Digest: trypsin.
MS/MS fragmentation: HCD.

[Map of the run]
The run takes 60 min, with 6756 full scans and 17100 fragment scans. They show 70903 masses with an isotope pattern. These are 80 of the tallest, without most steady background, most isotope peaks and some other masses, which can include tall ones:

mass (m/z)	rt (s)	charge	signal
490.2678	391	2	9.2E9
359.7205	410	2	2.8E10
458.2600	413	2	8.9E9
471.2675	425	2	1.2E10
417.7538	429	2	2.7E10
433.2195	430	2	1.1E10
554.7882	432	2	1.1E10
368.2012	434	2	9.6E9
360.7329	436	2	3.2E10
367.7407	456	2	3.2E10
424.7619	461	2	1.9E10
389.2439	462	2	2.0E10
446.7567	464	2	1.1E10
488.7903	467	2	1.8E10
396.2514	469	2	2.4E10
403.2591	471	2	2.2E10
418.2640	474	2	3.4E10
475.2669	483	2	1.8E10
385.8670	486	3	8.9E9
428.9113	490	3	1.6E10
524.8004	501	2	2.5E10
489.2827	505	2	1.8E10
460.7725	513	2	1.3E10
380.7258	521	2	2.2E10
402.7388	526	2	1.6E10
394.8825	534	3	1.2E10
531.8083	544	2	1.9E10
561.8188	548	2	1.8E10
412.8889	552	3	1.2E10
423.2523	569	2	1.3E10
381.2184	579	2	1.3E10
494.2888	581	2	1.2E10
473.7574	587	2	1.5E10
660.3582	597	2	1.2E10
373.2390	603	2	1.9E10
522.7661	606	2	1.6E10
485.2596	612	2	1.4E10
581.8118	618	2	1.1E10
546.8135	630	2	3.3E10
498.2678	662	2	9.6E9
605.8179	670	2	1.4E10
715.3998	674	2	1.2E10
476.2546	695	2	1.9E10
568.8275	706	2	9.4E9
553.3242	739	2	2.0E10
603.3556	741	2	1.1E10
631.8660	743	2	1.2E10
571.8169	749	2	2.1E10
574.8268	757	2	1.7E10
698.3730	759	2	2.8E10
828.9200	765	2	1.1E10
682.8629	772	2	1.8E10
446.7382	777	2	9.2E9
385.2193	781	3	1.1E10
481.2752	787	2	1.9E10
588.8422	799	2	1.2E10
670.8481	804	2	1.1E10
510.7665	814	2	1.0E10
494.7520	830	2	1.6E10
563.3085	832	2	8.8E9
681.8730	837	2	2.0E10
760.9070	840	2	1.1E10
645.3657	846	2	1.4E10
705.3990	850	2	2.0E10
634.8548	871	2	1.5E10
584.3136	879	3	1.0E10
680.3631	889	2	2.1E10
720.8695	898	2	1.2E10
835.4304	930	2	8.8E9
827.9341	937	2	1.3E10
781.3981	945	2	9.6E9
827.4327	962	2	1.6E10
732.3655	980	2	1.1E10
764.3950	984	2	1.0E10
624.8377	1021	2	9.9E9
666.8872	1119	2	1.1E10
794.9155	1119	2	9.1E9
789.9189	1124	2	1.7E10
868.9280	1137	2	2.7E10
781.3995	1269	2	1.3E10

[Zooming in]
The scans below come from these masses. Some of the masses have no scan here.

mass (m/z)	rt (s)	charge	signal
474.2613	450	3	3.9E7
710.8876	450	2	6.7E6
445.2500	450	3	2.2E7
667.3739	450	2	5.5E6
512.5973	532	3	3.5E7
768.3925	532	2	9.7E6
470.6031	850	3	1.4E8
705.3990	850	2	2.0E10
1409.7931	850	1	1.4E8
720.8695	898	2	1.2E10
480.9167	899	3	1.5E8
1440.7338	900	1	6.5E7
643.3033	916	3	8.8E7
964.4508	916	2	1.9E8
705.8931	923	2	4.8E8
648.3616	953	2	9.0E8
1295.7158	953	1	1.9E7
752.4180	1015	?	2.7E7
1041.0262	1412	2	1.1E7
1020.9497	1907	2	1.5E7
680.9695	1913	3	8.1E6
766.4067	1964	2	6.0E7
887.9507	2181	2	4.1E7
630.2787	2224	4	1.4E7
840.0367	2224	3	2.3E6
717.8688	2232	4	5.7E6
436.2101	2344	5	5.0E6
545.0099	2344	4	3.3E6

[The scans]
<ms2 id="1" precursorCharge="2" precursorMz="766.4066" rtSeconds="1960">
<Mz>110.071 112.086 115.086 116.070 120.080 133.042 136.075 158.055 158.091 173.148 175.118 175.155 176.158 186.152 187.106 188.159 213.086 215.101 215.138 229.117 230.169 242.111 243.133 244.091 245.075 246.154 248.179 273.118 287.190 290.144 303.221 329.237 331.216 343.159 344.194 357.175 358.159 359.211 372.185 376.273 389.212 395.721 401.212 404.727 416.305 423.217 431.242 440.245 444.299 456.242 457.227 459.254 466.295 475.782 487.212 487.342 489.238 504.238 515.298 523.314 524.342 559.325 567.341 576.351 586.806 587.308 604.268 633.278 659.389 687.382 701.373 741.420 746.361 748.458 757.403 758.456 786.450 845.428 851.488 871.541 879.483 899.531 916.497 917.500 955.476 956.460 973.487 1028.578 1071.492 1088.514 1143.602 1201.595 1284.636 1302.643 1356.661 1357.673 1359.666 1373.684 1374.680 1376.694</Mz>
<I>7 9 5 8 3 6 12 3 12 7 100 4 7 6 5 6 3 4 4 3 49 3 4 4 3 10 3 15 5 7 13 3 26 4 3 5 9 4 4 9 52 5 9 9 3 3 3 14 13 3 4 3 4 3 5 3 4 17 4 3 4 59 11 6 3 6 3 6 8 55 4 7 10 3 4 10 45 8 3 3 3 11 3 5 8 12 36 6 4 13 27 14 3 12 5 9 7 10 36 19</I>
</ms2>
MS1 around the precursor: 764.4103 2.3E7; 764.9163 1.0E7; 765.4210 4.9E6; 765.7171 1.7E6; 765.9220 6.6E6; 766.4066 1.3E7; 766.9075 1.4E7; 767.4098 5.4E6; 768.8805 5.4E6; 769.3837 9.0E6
Peak assignments: 175.118 -> y_1 +R, 290.144 -> y_2 +D, 389.212 -> y_3 +V, 504.238 -> y_4 +D, 633.278 -> y_5 +E, 746.361 -> y_6 +L, 845.428 -> y_7 +V, 423.217 -> y_7++, 973.487 -> y_8 +Q, 1088.514 -> y_9 +D, 1201.595 -> y_10 +L, 331.216 -> b_1 +[TMT6plex]-T, 444.299 -> b_2 +L, 559.325 -> b_3 +D, 687.382 -> b_4 +Q, 786.450 -> b_5 +V, 899.531 -> b_6 +L, 1028.578 -> b_7 +E, 1143.602 -> b_8 +D, 158.091 -> y_1-NH3, 273.118 -> y_2-NH3, 372.185 -> y_3-NH3, 487.212 -> y_4-NH3, 955.476 -> y_8-H2O, 956.460 -> y_8-NH3, 1071.492 -> y_9-NH3, 303.221 -> a_1, 416.305 -> a_2, 659.389 -> a_4, 758.456 -> a_5, 871.541 -> a_6, 757.403 -> precursor-H2O++, 187.106 -> int(DV-CO), 215.101 -> int(DV), 215.138 -> int(LE-CO), 229.117 -> int(LD), 243.133 -> int(LE), 244.091 -> int(DQ), 245.075 -> int(ED), 343.159 -> int(DQV), 357.175 -> int(LDQ), 358.159 -> int(LED), 456.242 -> int(LDQV), 457.227 -> int(VLED), 112.086 -> Imm-R-NH3, 230.169 -> intact tag
Ranked matches:
1. [TMT6plex]-TLDQVLEDVDR (0.99)

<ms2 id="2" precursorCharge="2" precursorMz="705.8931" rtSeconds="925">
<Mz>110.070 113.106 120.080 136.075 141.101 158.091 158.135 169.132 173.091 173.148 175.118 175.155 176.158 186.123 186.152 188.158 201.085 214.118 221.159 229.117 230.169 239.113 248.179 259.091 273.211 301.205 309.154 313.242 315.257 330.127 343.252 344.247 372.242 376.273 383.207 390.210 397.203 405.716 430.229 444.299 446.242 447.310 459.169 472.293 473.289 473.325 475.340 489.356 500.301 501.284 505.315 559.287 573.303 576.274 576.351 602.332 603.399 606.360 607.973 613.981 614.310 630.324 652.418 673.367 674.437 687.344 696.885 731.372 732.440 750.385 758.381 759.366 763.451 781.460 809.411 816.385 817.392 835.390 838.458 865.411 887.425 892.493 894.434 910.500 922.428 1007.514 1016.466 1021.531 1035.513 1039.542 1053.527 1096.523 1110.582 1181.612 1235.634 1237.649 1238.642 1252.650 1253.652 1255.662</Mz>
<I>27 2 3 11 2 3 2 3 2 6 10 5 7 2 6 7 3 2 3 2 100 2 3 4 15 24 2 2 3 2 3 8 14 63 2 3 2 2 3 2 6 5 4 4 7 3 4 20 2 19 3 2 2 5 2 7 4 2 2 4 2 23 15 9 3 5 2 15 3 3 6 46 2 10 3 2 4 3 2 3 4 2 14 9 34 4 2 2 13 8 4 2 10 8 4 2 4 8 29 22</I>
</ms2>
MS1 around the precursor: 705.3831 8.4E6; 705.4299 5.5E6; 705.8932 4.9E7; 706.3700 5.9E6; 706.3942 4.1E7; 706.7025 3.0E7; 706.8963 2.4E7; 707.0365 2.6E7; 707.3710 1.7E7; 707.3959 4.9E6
Peak assignments: 376.273 -> y_1 +K[TMT6plex], 489.356 -> y_2 +I, 652.418 -> y_3 +Y, 781.460 -> y_4 +E, 910.500 -> y_5 +E, 1039.542 -> y_6 +Q[Deamidated], 1110.582 -> y_7 +A, 301.205 -> b_1 +[TMT6plex]-A, 372.242 -> b_2 +A, 501.284 -> b_3 +Q[Deamidated], 630.324 -> b_4 +E, 759.366 -> b_5 +E, 922.428 -> b_6 +Y, 1035.513 -> b_7 +I, 763.451 -> y_4-H2O, 892.493 -> y_5-H2O, 1021.531 -> y_6-H2O, 273.211 -> a_1, 344.247 -> a_2, 473.289 -> a_3, 602.332 -> a_4, 731.372 -> a_5, 894.434 -> a_6, 1007.514 -> a_7, 696.885 -> precursor-H2O++, 173.091 -> int(AQ[Deamidated]-CO), 201.085 -> int(AQ[Deamidated]), 259.091 -> int(Q[Deamidated]E), 330.127 -> int(AQ[Deamidated]E), 459.169 -> int(AQ[Deamidated]EE), 136.075 -> Imm-Y, 230.169 -> intact tag
Ranked matches:
1. [TMT6plex]-AAQ[Deamidated]EEYIK[TMT6plex] (0.99)

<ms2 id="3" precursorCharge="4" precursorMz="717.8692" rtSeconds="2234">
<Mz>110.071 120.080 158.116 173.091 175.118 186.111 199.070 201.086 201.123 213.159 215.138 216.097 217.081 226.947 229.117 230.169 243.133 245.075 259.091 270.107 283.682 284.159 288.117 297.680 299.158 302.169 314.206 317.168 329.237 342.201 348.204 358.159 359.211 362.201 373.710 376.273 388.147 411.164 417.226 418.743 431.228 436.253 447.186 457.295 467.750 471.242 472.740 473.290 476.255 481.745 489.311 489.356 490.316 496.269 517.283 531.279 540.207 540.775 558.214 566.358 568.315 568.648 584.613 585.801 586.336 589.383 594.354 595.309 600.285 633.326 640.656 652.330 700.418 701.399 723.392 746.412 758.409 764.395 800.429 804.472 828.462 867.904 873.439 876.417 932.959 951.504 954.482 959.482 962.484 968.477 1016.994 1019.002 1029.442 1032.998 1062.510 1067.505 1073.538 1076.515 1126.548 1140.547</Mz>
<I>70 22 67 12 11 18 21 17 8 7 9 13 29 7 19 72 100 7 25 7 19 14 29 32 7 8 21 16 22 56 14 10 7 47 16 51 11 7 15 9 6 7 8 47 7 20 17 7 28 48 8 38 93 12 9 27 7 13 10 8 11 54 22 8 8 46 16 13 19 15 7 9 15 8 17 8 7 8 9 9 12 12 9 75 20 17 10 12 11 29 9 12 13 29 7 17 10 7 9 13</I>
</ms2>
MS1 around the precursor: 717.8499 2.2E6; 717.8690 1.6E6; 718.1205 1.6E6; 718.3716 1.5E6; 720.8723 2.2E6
Peak assignments: 376.273 -> y_1 +K[TMT6plex], 490.316 -> y_2 +N, 589.383 -> y_3 +V, 804.472 -> y_5 +SQ, 959.482 -> y_15++, 1016.994 -> y_16++ +D, 1073.538 -> y_17++ +L, 329.237 -> b_1 +[TMT6plex]-V, 457.295 -> b_2 +Q, 594.354 -> b_3 +H, 297.680 -> b_3++, 723.392 -> b_4 +E, 362.201 -> b_4++, 418.743 -> b_5++ +L, 951.504 -> b_6 +D, 476.255 -> b_6++, 540.775 -> b_7++ +E, 876.417 -> b_13++, 584.613 -> b_13+++, 932.959 -> b_14++ +I, 968.477 -> b_15++ +A, 1032.998 -> b_16++ +E, 1076.515 -> b_17++ +S, 1140.547 -> b_18++ +Q, 473.290 -> y_2-NH3, 700.418 -> y_4-NH3, 867.904 -> b_13-NH3++, 1067.505 -> b_17-H2O++, 566.358 -> a_3, 173.091 -> int(EA-CO), 199.070 -> int(ES-H2O), 201.086 -> int(EA), 201.123 -> int(LD-CO), 215.138 -> int(EL-CO), 216.097 -> int(SQ), 217.081 -> int(ES), 229.117 -> int(LD), 243.133 -> int(EL), 245.075 -> int(DE), 259.091 -> int(EE), 270.107 -> int(AES-H2O), 288.117 -> int(AES), 358.159 -> int(ELD), 110.071 -> Imm-H, 230.169 -> intact tag
Ranked matches:
1. [TMT6plex]-VQHELDEAEERADIAESQVNK[TMT6plex] (0.99)

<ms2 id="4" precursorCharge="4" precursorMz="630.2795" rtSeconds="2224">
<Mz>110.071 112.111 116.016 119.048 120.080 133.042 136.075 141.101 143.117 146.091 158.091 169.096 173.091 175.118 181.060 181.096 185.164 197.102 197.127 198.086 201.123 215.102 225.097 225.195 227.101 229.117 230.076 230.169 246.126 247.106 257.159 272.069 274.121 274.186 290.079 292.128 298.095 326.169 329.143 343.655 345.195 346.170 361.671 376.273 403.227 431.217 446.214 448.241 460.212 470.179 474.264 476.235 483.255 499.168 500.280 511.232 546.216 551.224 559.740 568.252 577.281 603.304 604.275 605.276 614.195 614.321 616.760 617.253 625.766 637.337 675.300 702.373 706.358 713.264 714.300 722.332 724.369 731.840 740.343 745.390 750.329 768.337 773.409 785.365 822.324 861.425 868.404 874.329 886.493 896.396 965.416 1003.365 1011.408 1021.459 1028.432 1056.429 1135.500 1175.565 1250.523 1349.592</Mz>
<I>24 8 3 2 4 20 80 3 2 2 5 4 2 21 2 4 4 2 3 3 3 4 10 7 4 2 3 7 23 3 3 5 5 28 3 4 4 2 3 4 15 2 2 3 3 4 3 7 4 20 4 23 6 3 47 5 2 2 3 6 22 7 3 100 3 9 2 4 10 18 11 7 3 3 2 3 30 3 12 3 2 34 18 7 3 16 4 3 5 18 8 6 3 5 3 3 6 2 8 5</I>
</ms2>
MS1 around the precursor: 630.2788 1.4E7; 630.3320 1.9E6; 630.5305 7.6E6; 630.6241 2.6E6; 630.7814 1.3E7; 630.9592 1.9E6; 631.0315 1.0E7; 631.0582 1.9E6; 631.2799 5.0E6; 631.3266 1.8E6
Peak assignments: 175.118 -> y_1 +R, 274.186 -> y_2 +V, 403.227 -> y_3 +E, 500.280 -> y_4 +P, 637.337 -> y_5 +H, 724.369 -> y_6 +S, 861.425 -> y_7 +H, 431.217 -> y_7++, 1021.459 -> y_8 +C[Carbamidomethyl], 511.232 -> y_8++, 1135.500 -> y_9 +N, 568.252 -> y_9++, 1250.523 -> y_10 +D, 625.766 -> y_10++, 1349.592 -> y_11 +V, 675.300 -> y_11++, 731.840 -> y_12++ +I, 345.195 -> b_1 +[TMT6plex]-D, 476.235 -> b_2 +M, 605.276 -> b_3 +E, 768.337 -> b_4 +Y, 896.396 -> b_5 +Q, 1056.429 -> b_6 +C[Carbamidomethyl], 158.091 -> y_1-NH3, 257.159 -> y_2-NH3, 483.255 -> y_4-NH3, 706.358 -> y_6-H2O, 559.740 -> y_9-NH3++, 616.760 -> y_10-H2O++, 617.253 -> y_10-NH3++, 750.329 -> b_4-H2O, 448.241 -> a_2, 577.281 -> a_3, 740.343 -> a_4, 868.404 -> a_5, 1028.432 -> a_6, 197.102 -> int(HS-CO), 201.123 -> int(EV-CO), 215.102 -> int(VD), 225.097 -> int(HS), 227.101 -> int(PE), 229.117 -> int(EV), 230.076 -> int(DN), 246.126 -> int(C[Carbamidomethyl]I-CO), 274.121 -> int(C[Carbamidomethyl]I), 292.128 -> int(YQ), 298.095 -> int(C[Carbamidomethyl]H), 326.169 -> int(PEV), 329.143 -> int(VDN), 499.168 -> int(NC[Carbamidomethyl]HS), 110.071 -> Imm-H, 133.042 -> Imm-C(cam), 136.075 -> Imm-Y, 230.169 -> intact tag
Ranked matches:
1. [TMT6plex]-DMEYQC[Carbamidomethyl]IVDNC[Carbamidomethyl]HSHPEVR (0.99)

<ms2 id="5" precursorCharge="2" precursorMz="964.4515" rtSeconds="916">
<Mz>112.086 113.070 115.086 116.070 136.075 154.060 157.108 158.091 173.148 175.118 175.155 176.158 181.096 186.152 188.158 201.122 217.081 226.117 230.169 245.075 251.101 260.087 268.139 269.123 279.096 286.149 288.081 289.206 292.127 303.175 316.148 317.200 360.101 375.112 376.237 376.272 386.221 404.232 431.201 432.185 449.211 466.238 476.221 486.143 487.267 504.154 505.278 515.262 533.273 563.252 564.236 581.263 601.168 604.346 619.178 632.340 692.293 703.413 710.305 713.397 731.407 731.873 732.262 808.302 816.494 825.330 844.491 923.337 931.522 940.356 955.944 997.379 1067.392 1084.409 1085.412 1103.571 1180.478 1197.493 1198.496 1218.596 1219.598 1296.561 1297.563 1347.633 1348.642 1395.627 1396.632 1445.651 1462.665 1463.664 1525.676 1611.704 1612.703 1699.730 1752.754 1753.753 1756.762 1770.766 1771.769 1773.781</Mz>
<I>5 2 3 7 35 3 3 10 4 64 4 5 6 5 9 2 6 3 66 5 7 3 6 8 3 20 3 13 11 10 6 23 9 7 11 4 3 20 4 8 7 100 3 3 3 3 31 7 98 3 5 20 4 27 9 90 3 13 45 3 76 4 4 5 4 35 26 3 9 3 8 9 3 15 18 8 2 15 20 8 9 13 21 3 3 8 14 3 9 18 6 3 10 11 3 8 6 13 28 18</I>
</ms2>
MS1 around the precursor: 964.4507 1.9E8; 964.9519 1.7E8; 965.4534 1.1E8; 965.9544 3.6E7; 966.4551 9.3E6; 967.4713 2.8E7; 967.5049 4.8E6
Peak assignments: 175.118 -> y_1 +R, 303.175 -> y_2 +Q, 466.238 -> y_3 +Y, 581.263 -> y_4 +D, 710.305 -> y_5 +E, 825.330 -> y_6 +D, 940.356 -> y_7 +D, 997.379 -> y_8 +G, 1084.409 -> y_9 +S, 1197.493 -> y_10 +L, 1296.561 -> y_11 +V, 1395.627 -> y_12 +V, 1611.704 -> y_14 +SE, 317.200 -> b_1 +[TMT6plex]-S, 404.232 -> b_2 +S, 533.273 -> b_3 +E, 632.340 -> b_4 +V, 731.407 -> b_5 +V, 844.491 -> b_6 +L, 931.522 -> b_7 +S, 1103.571 -> b_9 +GD, 1218.596 -> b_10 +D, 1347.633 -> b_11 +E, 1462.665 -> b_12 +D, 157.108 -> y_1-H2O, 158.091 -> y_1-NH3, 286.149 -> y_2-NH3, 449.211 -> y_3-NH3, 563.252 -> y_4-H2O, 564.236 -> y_4-NH3, 692.293 -> y_5-H2O, 808.302 -> y_6-NH3, 923.337 -> y_7-NH3, 1067.392 -> y_9-NH3, 386.221 -> b_2-H2O, 515.262 -> b_3-H2O, 713.397 -> b_5-H2O, 289.206 -> a_1, 376.237 -> a_2, 505.278 -> a_3, 604.346 -> a_4, 703.413 -> a_5, 816.494 -> a_6, 955.944 -> precursor-NH3++, 201.122 -> int(LS), 217.081 -> int(SE), 245.075 -> int(DE), 251.101 -> int(DY-CO), 260.087 -> int(SGD), 279.096 -> int(DY), 288.081 -> int(GDD), 292.127 -> int(YQ), 316.148 -> int(SEV), 360.101 -> int(DDE), 375.112 -> int(SGDD), 112.086 -> Imm-R-NH3, 136.075 -> Imm-Y, 230.169 -> intact tag, 1085.412 -> y_9 isotope, 1198.496 -> y_10 isotope, 1219.598 -> b_10 isotope, 1348.642 -> b_11 isotope
Ranked matches:
1. [TMT6plex]-SSEVVLSGDDEDYQR (0.99)

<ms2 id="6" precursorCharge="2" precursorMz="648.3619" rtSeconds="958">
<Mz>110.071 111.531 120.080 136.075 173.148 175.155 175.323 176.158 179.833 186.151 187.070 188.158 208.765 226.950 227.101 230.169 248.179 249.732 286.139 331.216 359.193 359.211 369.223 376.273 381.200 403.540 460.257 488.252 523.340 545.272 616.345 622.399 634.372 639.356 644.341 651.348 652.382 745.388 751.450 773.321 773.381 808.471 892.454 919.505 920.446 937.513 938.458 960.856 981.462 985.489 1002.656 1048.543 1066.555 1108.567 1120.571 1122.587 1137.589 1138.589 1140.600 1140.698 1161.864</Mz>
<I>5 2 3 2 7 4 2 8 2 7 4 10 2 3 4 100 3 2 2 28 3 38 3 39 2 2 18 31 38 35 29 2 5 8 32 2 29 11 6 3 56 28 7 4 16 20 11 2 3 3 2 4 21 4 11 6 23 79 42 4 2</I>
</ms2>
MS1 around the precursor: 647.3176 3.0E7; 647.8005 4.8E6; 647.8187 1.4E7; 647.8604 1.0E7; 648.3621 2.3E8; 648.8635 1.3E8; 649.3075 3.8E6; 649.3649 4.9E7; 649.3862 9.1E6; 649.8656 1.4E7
Peak assignments: 376.273 -> y_1 +K[TMT6plex], 523.340 -> y_2 +F, 652.382 -> y_3 +E, 751.450 -> y_4 +V, 808.471 -> y_5 +G, 937.513 -> y_6 +E, 359.211 -> b_1 +[TMT6plex]-E, 488.252 -> b_2 +E, 545.272 -> b_3 +G, 644.341 -> b_4 +V, 773.381 -> b_5 +E, 920.446 -> b_6 +F, 634.372 -> y_3-H2O, 919.505 -> y_6-H2O, 331.216 -> a_1, 460.257 -> a_2, 616.345 -> a_4, 745.388 -> a_5, 892.454 -> a_6, 639.356 -> precursor-H2O++, 187.070 -> int(EG), 286.139 -> int(EGV), 120.080 -> Imm-F, 230.169 -> intact tag
Ranked matches:
1. [TMT6plex]-EEGVEFK[TMT6plex] (0.99)

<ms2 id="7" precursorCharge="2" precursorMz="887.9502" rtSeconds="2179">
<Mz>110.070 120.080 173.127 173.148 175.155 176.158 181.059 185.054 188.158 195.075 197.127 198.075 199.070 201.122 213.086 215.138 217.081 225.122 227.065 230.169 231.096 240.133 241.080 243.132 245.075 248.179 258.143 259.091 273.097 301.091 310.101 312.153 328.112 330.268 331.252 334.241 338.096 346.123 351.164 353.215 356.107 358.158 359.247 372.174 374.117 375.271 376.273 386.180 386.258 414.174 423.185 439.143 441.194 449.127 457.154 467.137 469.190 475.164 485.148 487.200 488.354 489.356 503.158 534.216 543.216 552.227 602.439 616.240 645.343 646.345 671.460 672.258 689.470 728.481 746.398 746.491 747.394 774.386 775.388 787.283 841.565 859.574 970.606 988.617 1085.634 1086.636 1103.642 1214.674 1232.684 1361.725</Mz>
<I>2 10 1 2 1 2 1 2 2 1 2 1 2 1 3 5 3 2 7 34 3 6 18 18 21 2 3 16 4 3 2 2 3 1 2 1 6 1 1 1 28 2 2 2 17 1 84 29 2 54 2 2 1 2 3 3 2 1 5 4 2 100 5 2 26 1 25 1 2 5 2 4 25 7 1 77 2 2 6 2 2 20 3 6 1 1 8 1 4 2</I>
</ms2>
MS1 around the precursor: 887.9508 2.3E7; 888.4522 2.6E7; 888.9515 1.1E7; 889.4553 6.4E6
Peak assignments: nothing assigned
Ranked matches: no confident match

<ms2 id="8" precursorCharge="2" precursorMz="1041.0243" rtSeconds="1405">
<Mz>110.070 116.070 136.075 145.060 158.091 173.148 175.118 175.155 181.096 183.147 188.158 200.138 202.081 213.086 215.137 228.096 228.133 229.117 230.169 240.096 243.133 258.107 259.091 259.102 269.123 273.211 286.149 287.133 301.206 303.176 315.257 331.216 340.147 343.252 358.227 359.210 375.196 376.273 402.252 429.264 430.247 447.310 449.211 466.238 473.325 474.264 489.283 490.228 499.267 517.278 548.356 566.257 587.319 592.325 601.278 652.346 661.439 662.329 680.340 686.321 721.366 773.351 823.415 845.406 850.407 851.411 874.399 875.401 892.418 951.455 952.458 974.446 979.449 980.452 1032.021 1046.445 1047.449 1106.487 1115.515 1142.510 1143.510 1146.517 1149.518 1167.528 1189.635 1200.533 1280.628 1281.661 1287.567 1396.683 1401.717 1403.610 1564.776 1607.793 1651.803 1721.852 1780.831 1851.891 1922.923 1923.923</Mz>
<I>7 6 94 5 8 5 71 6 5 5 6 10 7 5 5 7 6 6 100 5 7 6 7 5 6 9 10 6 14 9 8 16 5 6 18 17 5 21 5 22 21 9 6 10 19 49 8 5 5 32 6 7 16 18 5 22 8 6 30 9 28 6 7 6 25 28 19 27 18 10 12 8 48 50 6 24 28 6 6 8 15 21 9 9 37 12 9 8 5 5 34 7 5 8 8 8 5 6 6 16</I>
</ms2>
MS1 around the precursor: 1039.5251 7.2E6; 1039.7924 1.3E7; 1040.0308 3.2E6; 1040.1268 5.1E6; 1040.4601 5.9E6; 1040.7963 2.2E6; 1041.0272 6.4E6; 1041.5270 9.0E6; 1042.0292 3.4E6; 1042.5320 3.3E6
Peak assignments: 175.118 -> y_1 +R, 375.196 -> y_3 +AE, 474.264 -> y_4 +V, 1189.635 -> y_11, 1401.717 -> y_13 +PD, 1564.776 -> y_14 +Y, 1651.803 -> y_15 +S, 301.206 -> b_1 +[TMT6plex]-A, 430.247 -> b_2 +E, 517.278 -> b_3 +S, 680.340 -> b_4 +Y, 892.418 -> b_6 +PD, 979.449 -> b_7 +S, 1167.528 -> b_9 +ST, 1607.793 -> b_13, 158.091 -> y_1-NH3, 286.149 -> y_2-H2O, 287.133 -> y_2-NH3, 499.267 -> b_3-H2O, 662.329 -> b_4-H2O, 1149.518 -> b_9-H2O, 273.211 -> a_1, 402.252 -> a_2, 489.283 -> a_3, 652.346 -> a_4, 951.455 -> a_7, 1032.021 -> precursor-H2O++, 213.086 -> int(PD), 215.137 -> int(TL), 229.117 -> int(ID), 601.278 -> int(PDSSTL), 136.075 -> Imm-Y, 230.169 -> intact tag, 952.458 -> a_7 isotope, 980.452 -> b_7 isotope
Ranked matches:
1. [TMT6plex]-AESYPDSSTLVIDVAER (0.99)
Probably mixed in: [TMT6plex]-QAYEEEYGSNLEDDVVGDTSGYYQR, charge 3, m/z 1039.46; its peaks: 303.176 -> y_2, 429.264 -> b_2, 466.238 -> y_3, 592.325 -> b_3, 686.321 -> y_5, 721.366 -> b_4, 773.351 -> y_6, 850.407 -> b_5, 874.399 -> y_7, 1046.445 -> y_9, 1142.510 -> b_7

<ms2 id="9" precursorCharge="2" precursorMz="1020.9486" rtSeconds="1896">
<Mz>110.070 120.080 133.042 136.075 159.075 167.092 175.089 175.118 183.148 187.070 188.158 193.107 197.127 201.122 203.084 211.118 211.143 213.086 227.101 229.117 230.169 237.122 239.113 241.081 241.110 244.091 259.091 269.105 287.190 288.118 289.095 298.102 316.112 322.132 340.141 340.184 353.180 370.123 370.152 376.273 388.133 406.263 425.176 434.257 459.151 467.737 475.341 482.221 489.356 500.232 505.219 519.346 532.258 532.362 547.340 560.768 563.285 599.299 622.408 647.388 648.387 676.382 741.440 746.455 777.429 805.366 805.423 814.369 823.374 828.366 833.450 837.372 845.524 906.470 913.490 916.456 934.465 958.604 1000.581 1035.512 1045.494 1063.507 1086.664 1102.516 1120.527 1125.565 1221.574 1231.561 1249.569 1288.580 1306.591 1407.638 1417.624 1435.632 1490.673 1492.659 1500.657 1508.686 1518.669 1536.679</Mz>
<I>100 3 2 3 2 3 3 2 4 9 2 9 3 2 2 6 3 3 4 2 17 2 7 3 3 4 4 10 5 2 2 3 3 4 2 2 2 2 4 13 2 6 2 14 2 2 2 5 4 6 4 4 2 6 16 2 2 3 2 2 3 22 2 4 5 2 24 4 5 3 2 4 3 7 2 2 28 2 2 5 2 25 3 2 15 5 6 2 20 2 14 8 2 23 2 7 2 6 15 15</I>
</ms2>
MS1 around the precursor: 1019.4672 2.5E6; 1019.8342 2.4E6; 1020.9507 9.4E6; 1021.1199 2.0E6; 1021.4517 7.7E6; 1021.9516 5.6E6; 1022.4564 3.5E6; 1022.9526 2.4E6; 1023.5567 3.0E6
Peak assignments: 237.122 -> y_2 +AF, 505.219 -> y_4 +HM, 287.190 -> b_1 +[TMT6plex]-G, 434.257 -> b_2 +F, 547.340 -> b_3 +I, 676.382 -> b_4 +E, 805.423 -> b_5 +E, 934.465 -> b_6 +E, 1063.507 -> b_7 +E, 1120.527 -> b_8 +G, 1249.569 -> b_9 +E, 1306.591 -> b_10 +G, 1435.632 -> b_11 +E, 1536.679 -> b_12 +T, 837.372 -> b_13++ +H, 916.456 -> b_6-H2O, 1045.494 -> b_7-H2O, 1102.516 -> b_8-H2O, 1231.561 -> b_9-H2O, 1288.580 -> b_10-H2O, 1417.624 -> b_11-H2O, 1518.669 -> b_12-H2O, 828.366 -> b_13-H2O++, 406.263 -> a_2, 519.346 -> a_3, 648.387 -> a_4, 777.429 -> a_5, 906.470 -> a_6, 1035.512 -> a_7, 1221.574 -> a_9, 1407.638 -> a_11, 1508.686 -> a_12, 159.075 -> int(EG-CO), 175.089 -> int(MA-CO), 187.070 -> int(EG), 203.084 -> int(MA), 211.118 -> int(TH-CO), 239.113 -> int(TH), 241.081 -> int(EE-H2O), 241.110 -> int(HM-CO), 244.091 -> int(GEG), 259.091 -> int(EE), 269.105 -> int(HM), 288.118 -> int(GET), 298.102 -> int(EEG-H2O), 316.112 -> int(EEG), 340.141 -> int(HMA), 370.123 -> int(EEE-H2O), 370.152 -> int(THM), 388.133 -> int(EEE), 425.176 -> int(GETH), 110.070 -> Imm-H, 120.080 -> Imm-F, 230.169 -> intact tag
Ranked matches:
1. [TMT6plex]-GFIEEEEGEGETHMAF (0.99)

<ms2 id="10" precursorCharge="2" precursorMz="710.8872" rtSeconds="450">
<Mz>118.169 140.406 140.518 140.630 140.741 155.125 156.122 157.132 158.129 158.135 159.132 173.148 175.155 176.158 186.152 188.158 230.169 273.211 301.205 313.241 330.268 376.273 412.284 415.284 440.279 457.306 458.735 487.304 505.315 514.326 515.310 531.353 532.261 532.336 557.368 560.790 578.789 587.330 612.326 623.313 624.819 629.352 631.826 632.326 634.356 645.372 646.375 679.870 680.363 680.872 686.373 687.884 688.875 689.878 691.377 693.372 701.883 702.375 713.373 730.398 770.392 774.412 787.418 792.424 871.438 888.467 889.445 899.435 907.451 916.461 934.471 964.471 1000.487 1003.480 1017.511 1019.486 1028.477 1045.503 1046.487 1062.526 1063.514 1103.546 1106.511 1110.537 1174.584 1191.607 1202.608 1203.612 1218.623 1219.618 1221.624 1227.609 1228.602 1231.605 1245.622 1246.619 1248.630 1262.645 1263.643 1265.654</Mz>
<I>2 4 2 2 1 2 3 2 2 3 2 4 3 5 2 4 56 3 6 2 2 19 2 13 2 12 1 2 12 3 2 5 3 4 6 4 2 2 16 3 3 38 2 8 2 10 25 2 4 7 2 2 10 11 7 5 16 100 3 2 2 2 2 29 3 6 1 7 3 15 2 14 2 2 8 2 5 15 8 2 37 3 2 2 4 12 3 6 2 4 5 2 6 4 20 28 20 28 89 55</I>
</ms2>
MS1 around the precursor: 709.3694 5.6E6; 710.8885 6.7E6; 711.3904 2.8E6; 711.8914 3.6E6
Peak assignments: 376.273 -> y_1 +K[TMT6plex], 505.315 -> y_2 +E, 634.356 -> y_3 +E, 691.377 -> y_4 +G, 792.424 -> y_5 +T, 907.451 -> y_6 +D, 964.471 -> y_7 +G, 560.790 -> y_8++ +R, 301.205 -> b_1 +[TMT6plex]-A, 457.306 -> b_2 +R, 514.326 -> b_3 +G, 629.352 -> b_4 +D, 730.398 -> b_5 +T, 787.418 -> b_6 +G, 916.461 -> b_7 +E, 458.735 -> b_7++, 1045.503 -> b_8 +E, 487.304 -> y_2-H2O, 774.412 -> y_5-H2O, 889.445 -> y_6-H2O, 1103.546 -> y_8-NH3, 440.279 -> b_2-NH3, 612.326 -> b_4-NH3, 713.373 -> b_5-NH3, 770.392 -> b_6-NH3, 899.435 -> b_7-NH3, 1028.477 -> b_8-NH3, 273.211 -> a_1, 888.467 -> a_7, 1017.511 -> a_8, 701.883 -> precursor-H2O++, 702.375 -> precursor-NH3++, 230.169 -> intact tag
Ranked matches:
1. [TMT6plex]-ARGDTGEEK[TMT6plex] (0.99)

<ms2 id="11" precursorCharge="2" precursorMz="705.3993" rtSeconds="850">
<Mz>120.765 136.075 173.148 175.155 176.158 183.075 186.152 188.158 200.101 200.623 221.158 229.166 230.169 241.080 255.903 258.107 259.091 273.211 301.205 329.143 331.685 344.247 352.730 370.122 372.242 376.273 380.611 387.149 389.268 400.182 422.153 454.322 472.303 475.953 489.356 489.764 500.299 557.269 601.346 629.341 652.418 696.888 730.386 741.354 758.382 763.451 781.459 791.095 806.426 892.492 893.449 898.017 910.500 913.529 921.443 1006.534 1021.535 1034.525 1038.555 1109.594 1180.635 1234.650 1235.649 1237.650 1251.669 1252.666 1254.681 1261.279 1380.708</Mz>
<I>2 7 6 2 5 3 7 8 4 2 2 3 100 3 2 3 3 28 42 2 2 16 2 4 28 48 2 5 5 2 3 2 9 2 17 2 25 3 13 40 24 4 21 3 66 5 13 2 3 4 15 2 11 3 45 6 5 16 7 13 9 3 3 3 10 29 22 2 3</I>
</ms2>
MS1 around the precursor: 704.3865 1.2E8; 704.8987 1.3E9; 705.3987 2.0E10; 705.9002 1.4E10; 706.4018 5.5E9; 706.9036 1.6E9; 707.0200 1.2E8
Against scan 2, the neutral mass is about 0.99 Da lighter. Recurring here: scan 2's b_1, b_2, y_1, y_2, y_3, y_4 and y_5. Shifted by that mass: scan 2's b_3 to 500.299, b_4 to 629.341, b_5 to 758.382, b_6 to 921.443, b_7 to 1034.525.
Peak assignments: 376.273 -> y_1 +K[TMT6plex], 489.356 -> y_2 +I, 652.418 -> y_3 +Y, 781.459 -> y_4 +E, 910.500 -> y_5 +E, 1038.555 -> y_6 +Q, 1109.594 -> y_7 +A, 301.205 -> b_1 +[TMT6plex]-A, 372.242 -> b_2 +A, 500.299 -> b_3 +Q, 629.341 -> b_4 +E, 758.382 -> b_5 +E, 921.443 -> b_6 +Y, 1034.525 -> b_7 +I, 763.451 -> y_4-H2O, 892.492 -> y_5-H2O, 1021.535 -> y_6-NH3, 741.354 -> b_5-NH3, 273.211 -> a_1, 344.247 -> a_2, 472.303 -> a_3, 601.346 -> a_4, 730.386 -> a_5, 893.449 -> a_6, 1006.534 -> a_7, 696.888 -> precursor-NH3++, 200.101 -> int(AQ), 241.080 -> int(EE-H2O), 258.107 -> int(QE), 259.091 -> int(EE), 329.143 -> int(AQE), 387.149 -> int(QEE), 422.153 -> int(EEY), 136.075 -> Imm-Y, 230.169 -> intact tag
Ranked matches:
1. [TMT6plex]-AAQEEYIK[TMT6plex] (0.99)

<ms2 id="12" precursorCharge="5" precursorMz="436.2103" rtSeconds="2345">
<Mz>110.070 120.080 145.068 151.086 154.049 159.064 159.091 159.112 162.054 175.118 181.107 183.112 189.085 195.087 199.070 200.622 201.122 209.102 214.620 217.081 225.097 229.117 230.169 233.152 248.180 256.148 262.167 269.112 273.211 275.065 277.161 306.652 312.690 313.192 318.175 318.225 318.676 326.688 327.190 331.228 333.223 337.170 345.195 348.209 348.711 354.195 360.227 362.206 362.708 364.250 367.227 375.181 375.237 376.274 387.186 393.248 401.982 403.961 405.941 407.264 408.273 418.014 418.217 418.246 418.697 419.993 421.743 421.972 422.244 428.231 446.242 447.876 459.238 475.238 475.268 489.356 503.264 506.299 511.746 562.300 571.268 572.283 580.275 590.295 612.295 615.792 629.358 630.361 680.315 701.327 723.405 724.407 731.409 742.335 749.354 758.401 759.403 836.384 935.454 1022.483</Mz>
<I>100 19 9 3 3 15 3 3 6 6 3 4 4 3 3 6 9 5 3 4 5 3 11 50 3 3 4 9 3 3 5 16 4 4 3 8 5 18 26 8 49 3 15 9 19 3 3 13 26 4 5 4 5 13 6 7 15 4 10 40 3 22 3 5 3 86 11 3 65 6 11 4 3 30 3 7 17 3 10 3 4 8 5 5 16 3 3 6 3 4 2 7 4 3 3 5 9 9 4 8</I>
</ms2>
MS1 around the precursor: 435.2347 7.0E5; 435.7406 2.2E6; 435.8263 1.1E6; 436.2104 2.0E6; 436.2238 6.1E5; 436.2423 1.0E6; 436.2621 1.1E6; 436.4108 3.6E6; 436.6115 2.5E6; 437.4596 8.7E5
Peak assignments: 175.118 -> y_1 +R, 418.217 -> y_3 +GW, 475.238 -> y_4 +G, 612.295 -> y_5 +H, 306.652 -> y_5++, 749.354 -> y_6 +H, 375.181 -> y_6++, 836.384 -> y_7 +S, 418.697 -> y_7++, 935.454 -> y_8 +V, 1022.483 -> y_9 +S, 511.746 -> y_9++, 580.275 -> y_10++ +H, 387.186 -> y_10+++, 615.792 -> y_11++ +A, 680.315 -> y_12++ +E, 345.195 -> b_1 +[TMT6plex]-D, 446.242 -> b_2 +T, 503.264 -> b_3 +G, 590.295 -> b_4 +S, 571.268 -> y_10-H2O++, 428.231 -> b_2-H2O, 572.283 -> b_4-H2O, 701.327 -> b_5-H2O, 418.246 -> a_2, 475.268 -> a_3, 562.300 -> a_4, 110.070 -> Imm-H, 159.091 -> Imm-W, 230.169 -> intact tag
Ranked matches:
1. [TMT6plex]-DTGSEVEAHSVSHHGGWR (0.99)

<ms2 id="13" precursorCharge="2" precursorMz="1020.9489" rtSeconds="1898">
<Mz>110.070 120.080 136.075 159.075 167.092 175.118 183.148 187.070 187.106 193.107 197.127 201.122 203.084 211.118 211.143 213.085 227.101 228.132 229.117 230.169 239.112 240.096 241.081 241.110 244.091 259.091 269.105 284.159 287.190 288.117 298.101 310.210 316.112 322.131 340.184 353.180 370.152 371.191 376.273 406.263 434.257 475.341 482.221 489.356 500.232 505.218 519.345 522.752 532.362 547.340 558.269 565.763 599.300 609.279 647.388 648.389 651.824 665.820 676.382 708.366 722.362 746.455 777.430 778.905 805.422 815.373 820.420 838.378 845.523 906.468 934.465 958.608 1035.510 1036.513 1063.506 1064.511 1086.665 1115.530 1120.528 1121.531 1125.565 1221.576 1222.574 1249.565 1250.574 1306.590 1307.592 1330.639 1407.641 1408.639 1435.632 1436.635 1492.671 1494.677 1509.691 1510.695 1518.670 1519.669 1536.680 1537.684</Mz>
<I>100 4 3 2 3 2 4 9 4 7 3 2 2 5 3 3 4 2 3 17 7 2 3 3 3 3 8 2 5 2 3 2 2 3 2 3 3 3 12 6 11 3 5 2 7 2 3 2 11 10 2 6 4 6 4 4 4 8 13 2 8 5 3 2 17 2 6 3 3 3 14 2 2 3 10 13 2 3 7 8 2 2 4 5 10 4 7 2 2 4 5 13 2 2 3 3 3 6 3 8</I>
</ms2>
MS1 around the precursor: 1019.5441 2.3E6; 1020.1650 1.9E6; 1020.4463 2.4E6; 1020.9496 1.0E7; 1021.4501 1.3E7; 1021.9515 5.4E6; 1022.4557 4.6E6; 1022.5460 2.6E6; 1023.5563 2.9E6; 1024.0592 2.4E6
The same precursor as scan 9 and at about the same time. The peaks in common include that scan's b_6, b_7, b_8, b_9, b_10, b_11, b_12 and y_4.
Peak assignments: 505.218 -> y_4, 287.190 -> b_1 +[TMT6plex]-G, 434.257 -> b_2 +F, 547.340 -> b_3 +I, 676.382 -> b_4 +E, 805.422 -> b_5 +E, 934.465 -> b_6 +E, 1063.506 -> b_7 +E, 1120.528 -> b_8 +G, 1249.565 -> b_9 +E, 1306.590 -> b_10 +G, 1435.632 -> b_11 +E, 1536.680 -> b_12 +T, 1518.670 -> b_12-H2O, 406.263 -> a_2, 519.345 -> a_3, 648.389 -> a_4, 777.430 -> a_5, 906.468 -> a_6, 1035.510 -> a_7, 1221.576 -> a_9, 1407.641 -> a_11, 244.091 -> int(GEG), 288.117 -> int(GET), 298.101 -> int(EEG-H2O), 316.112 -> int(EEG), 370.152 -> int(THM), 110.070 -> Imm-H, 120.080 -> Imm-F, 230.169 -> intact tag, 1036.513 -> a_7 isotope, 1064.511 -> b_7 isotope, 1121.531 -> b_8 isotope
Ranked matches:
1. [TMT6plex]-GFIEEEEGEGETHMAF (0.99)

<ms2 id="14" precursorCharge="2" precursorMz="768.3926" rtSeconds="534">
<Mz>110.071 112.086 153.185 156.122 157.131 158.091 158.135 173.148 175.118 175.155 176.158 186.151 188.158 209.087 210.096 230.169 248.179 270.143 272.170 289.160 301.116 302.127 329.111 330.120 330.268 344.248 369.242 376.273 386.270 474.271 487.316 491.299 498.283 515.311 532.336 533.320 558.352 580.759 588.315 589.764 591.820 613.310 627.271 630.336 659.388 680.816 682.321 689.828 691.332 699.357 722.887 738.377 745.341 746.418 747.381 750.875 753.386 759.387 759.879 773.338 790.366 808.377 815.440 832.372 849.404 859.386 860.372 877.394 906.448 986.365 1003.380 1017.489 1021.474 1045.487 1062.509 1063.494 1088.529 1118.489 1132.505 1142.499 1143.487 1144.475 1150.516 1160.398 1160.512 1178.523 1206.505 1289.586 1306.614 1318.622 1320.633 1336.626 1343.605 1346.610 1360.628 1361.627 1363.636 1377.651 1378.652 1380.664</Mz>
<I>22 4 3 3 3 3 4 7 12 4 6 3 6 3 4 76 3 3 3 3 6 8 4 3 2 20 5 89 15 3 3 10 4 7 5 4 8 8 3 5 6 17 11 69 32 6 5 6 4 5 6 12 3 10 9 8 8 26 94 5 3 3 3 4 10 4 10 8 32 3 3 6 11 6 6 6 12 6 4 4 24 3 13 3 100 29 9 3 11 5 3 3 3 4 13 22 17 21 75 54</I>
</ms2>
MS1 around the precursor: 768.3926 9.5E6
Peak assignments: 376.273 -> y_1 +K[TMT6plex], 491.299 -> y_2 +D, 659.388 -> y_4 +PA, 746.418 -> y_5 +S, 906.448 -> y_6 +C[Carbamidomethyl], 1021.474 -> y_7 +D, 1150.516 -> y_8 +E, 386.270 -> b_1 +[TMT6plex]-R, 515.311 -> b_2 +E, 630.336 -> b_3 +D, 790.366 -> b_4 +C[Carbamidomethyl], 877.394 -> b_5 +S, 1045.487 -> b_7 +PA, 1160.512 -> b_8 +D, 580.759 -> b_8++, 474.271 -> y_2-NH3, 1132.505 -> y_8-H2O, 498.283 -> b_2-NH3, 613.310 -> b_3-NH3, 773.338 -> b_4-NH3, 859.386 -> b_5-H2O, 860.372 -> b_5-NH3, 1142.499 -> b_8-H2O, 1143.487 -> b_8-NH3, 487.316 -> a_2, 849.404 -> a_5, 1017.489 -> a_7, 759.387 -> precursor-H2O++, 759.879 -> precursor-NH3++, 112.086 -> Imm-R-NH3, 230.169 -> intact tag
Ranked matches:
1. [TMT6plex]-REDC[Carbamidomethyl]SPADK[TMT6plex] (0.99)

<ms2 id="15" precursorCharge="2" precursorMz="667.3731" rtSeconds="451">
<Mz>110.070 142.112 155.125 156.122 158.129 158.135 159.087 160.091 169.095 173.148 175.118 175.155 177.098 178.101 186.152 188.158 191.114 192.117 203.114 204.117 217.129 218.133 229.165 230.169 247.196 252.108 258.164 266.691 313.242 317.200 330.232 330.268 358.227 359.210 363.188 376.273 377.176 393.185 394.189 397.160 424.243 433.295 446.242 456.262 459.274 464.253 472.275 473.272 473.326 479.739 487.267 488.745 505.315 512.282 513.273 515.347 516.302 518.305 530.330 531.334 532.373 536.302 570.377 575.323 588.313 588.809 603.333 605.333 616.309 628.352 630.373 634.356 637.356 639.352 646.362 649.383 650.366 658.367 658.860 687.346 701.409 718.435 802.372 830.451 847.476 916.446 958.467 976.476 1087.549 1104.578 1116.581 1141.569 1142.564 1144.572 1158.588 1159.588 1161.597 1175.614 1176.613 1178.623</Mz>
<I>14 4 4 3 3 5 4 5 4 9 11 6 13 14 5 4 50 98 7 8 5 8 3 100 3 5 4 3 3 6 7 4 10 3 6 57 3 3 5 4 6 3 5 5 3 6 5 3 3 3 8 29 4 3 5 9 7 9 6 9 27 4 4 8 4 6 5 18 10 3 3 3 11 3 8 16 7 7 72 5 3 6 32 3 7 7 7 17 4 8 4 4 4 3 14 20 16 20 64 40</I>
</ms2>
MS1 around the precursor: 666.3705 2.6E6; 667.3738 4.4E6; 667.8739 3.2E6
Peak assignments: 376.273 -> y_1 +K[TMT6plex], 532.373 -> y_2 +R, 718.435 -> y_4 +AD, 847.476 -> y_5 +E, 424.243 -> y_5++, 358.227 -> b_1 +[TMT6plex]-Q, 487.267 -> b_2 +E, 616.309 -> b_3 +E, 687.346 -> b_4 +A, 802.372 -> b_5 +D, 958.467 -> b_6 +R, 479.739 -> b_6++, 515.347 -> y_2-NH3, 630.373 -> y_3-NH3, 701.409 -> y_4-NH3, 830.451 -> y_5-NH3, 330.232 -> a_1, 459.274 -> a_2, 588.313 -> a_3, 658.367 -> precursor-H2O++, 658.860 -> precursor-NH3++, 230.169 -> intact tag
Ranked matches:
1. [TMT6plex]-QEEADRK[TMT6plex] (0.99)

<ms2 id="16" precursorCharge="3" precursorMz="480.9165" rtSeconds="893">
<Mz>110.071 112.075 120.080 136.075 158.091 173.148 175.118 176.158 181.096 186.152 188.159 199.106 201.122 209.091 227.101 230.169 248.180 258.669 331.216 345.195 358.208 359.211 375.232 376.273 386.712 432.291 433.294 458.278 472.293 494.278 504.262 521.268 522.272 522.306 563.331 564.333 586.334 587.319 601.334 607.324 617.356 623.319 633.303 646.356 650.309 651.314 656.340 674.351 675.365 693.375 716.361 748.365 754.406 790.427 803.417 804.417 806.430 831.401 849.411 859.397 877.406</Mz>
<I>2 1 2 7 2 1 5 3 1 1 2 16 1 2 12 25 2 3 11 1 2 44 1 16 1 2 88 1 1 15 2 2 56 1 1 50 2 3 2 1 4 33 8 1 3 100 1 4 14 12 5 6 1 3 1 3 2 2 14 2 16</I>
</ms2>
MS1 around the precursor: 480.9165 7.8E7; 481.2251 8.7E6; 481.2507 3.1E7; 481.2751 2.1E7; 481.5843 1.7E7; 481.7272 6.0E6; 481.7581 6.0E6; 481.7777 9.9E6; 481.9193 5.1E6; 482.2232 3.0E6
Peak assignments: 376.273 -> y_1 +K[TMT6plex], 433.294 -> y_2 +G, 564.333 -> y_3 +M, 693.375 -> y_4 +E, 790.427 -> y_5 +P, 359.211 -> b_1 +[TMT6plex]-E, 522.272 -> b_2 +Y, 651.314 -> b_3 +E, 748.365 -> b_4 +P, 877.406 -> b_5 +E, 675.365 -> y_4-H2O, 386.712 -> y_5-H2O++, 504.262 -> b_2-H2O, 633.303 -> b_3-H2O, 859.397 -> b_5-H2O, 331.216 -> a_1, 494.278 -> a_2, 623.319 -> a_3, 849.411 -> a_5, 199.106 -> int(EP-CO), 209.091 -> int(EP-H2O), 227.101 -> int(EP), 136.075 -> Imm-Y, 230.169 -> intact tag
Ranked matches:
1. [TMT6plex]-EYEPEMGK[TMT6plex] (0.99)

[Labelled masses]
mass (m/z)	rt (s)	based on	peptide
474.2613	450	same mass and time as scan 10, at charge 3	[TMT6plex]-ARGDTGEEK[TMT6plex]
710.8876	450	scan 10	[TMT6plex]-ARGDTGEEK[TMT6plex]
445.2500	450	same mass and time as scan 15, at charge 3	[TMT6plex]-QEEADRK[TMT6plex]
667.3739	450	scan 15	[TMT6plex]-QEEADRK[TMT6plex]
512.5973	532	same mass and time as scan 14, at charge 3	[TMT6plex]-REDC[Carbamidomethyl]SPADK[TMT6plex]
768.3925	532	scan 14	[TMT6plex]-REDC[Carbamidomethyl]SPADK[TMT6plex]
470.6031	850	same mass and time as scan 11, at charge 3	[TMT6plex]-AAQEEYIK[TMT6plex]
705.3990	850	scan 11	[TMT6plex]-AAQEEYIK[TMT6plex]
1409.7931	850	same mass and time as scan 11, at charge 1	[TMT6plex]-AAQEEYIK[TMT6plex]
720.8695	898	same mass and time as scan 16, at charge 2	[TMT6plex]-EYEPEMGK[TMT6plex]
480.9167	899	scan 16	[TMT6plex]-EYEPEMGK[TMT6plex]
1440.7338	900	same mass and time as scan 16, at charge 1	[TMT6plex]-EYEPEMGK[TMT6plex]
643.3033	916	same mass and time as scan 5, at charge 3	[TMT6plex]-SSEVVLSGDDEDYQR
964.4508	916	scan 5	[TMT6plex]-SSEVVLSGDDEDYQR
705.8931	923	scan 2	[TMT6plex]-AAQ[Deamidated]EEYIK[TMT6plex]
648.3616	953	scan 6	[TMT6plex]-EEGVEFK[TMT6plex]
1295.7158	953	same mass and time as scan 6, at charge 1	[TMT6plex]-EEGVEFK[TMT6plex]
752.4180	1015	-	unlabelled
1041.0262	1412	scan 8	[TMT6plex]-AESYPDSSTLVIDVAER
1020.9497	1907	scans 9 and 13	[TMT6plex]-GFIEEEEGEGETHMAF
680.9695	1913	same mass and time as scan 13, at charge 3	[TMT6plex]-GFIEEEEGEGETHMAF
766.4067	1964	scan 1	[TMT6plex]-TLDQVLEDVDR
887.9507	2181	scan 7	unlabelled
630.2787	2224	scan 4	[TMT6plex]-DMEYQC[Carbamidomethyl]IVDNC[Carbamidomethyl]HSHPEVR
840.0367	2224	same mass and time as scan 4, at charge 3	[TMT6plex]-DMEYQC[Carbamidomethyl]IVDNC[Carbamidomethyl]HSHPEVR
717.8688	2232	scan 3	[TMT6plex]-VQHELDEAEERADIAESQVNK[TMT6plex]
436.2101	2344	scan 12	[TMT6plex]-DTGSEVEAHSVSHHGGWR
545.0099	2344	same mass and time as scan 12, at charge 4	[TMT6plex]-DTGSEVEAHSVSHHGGWR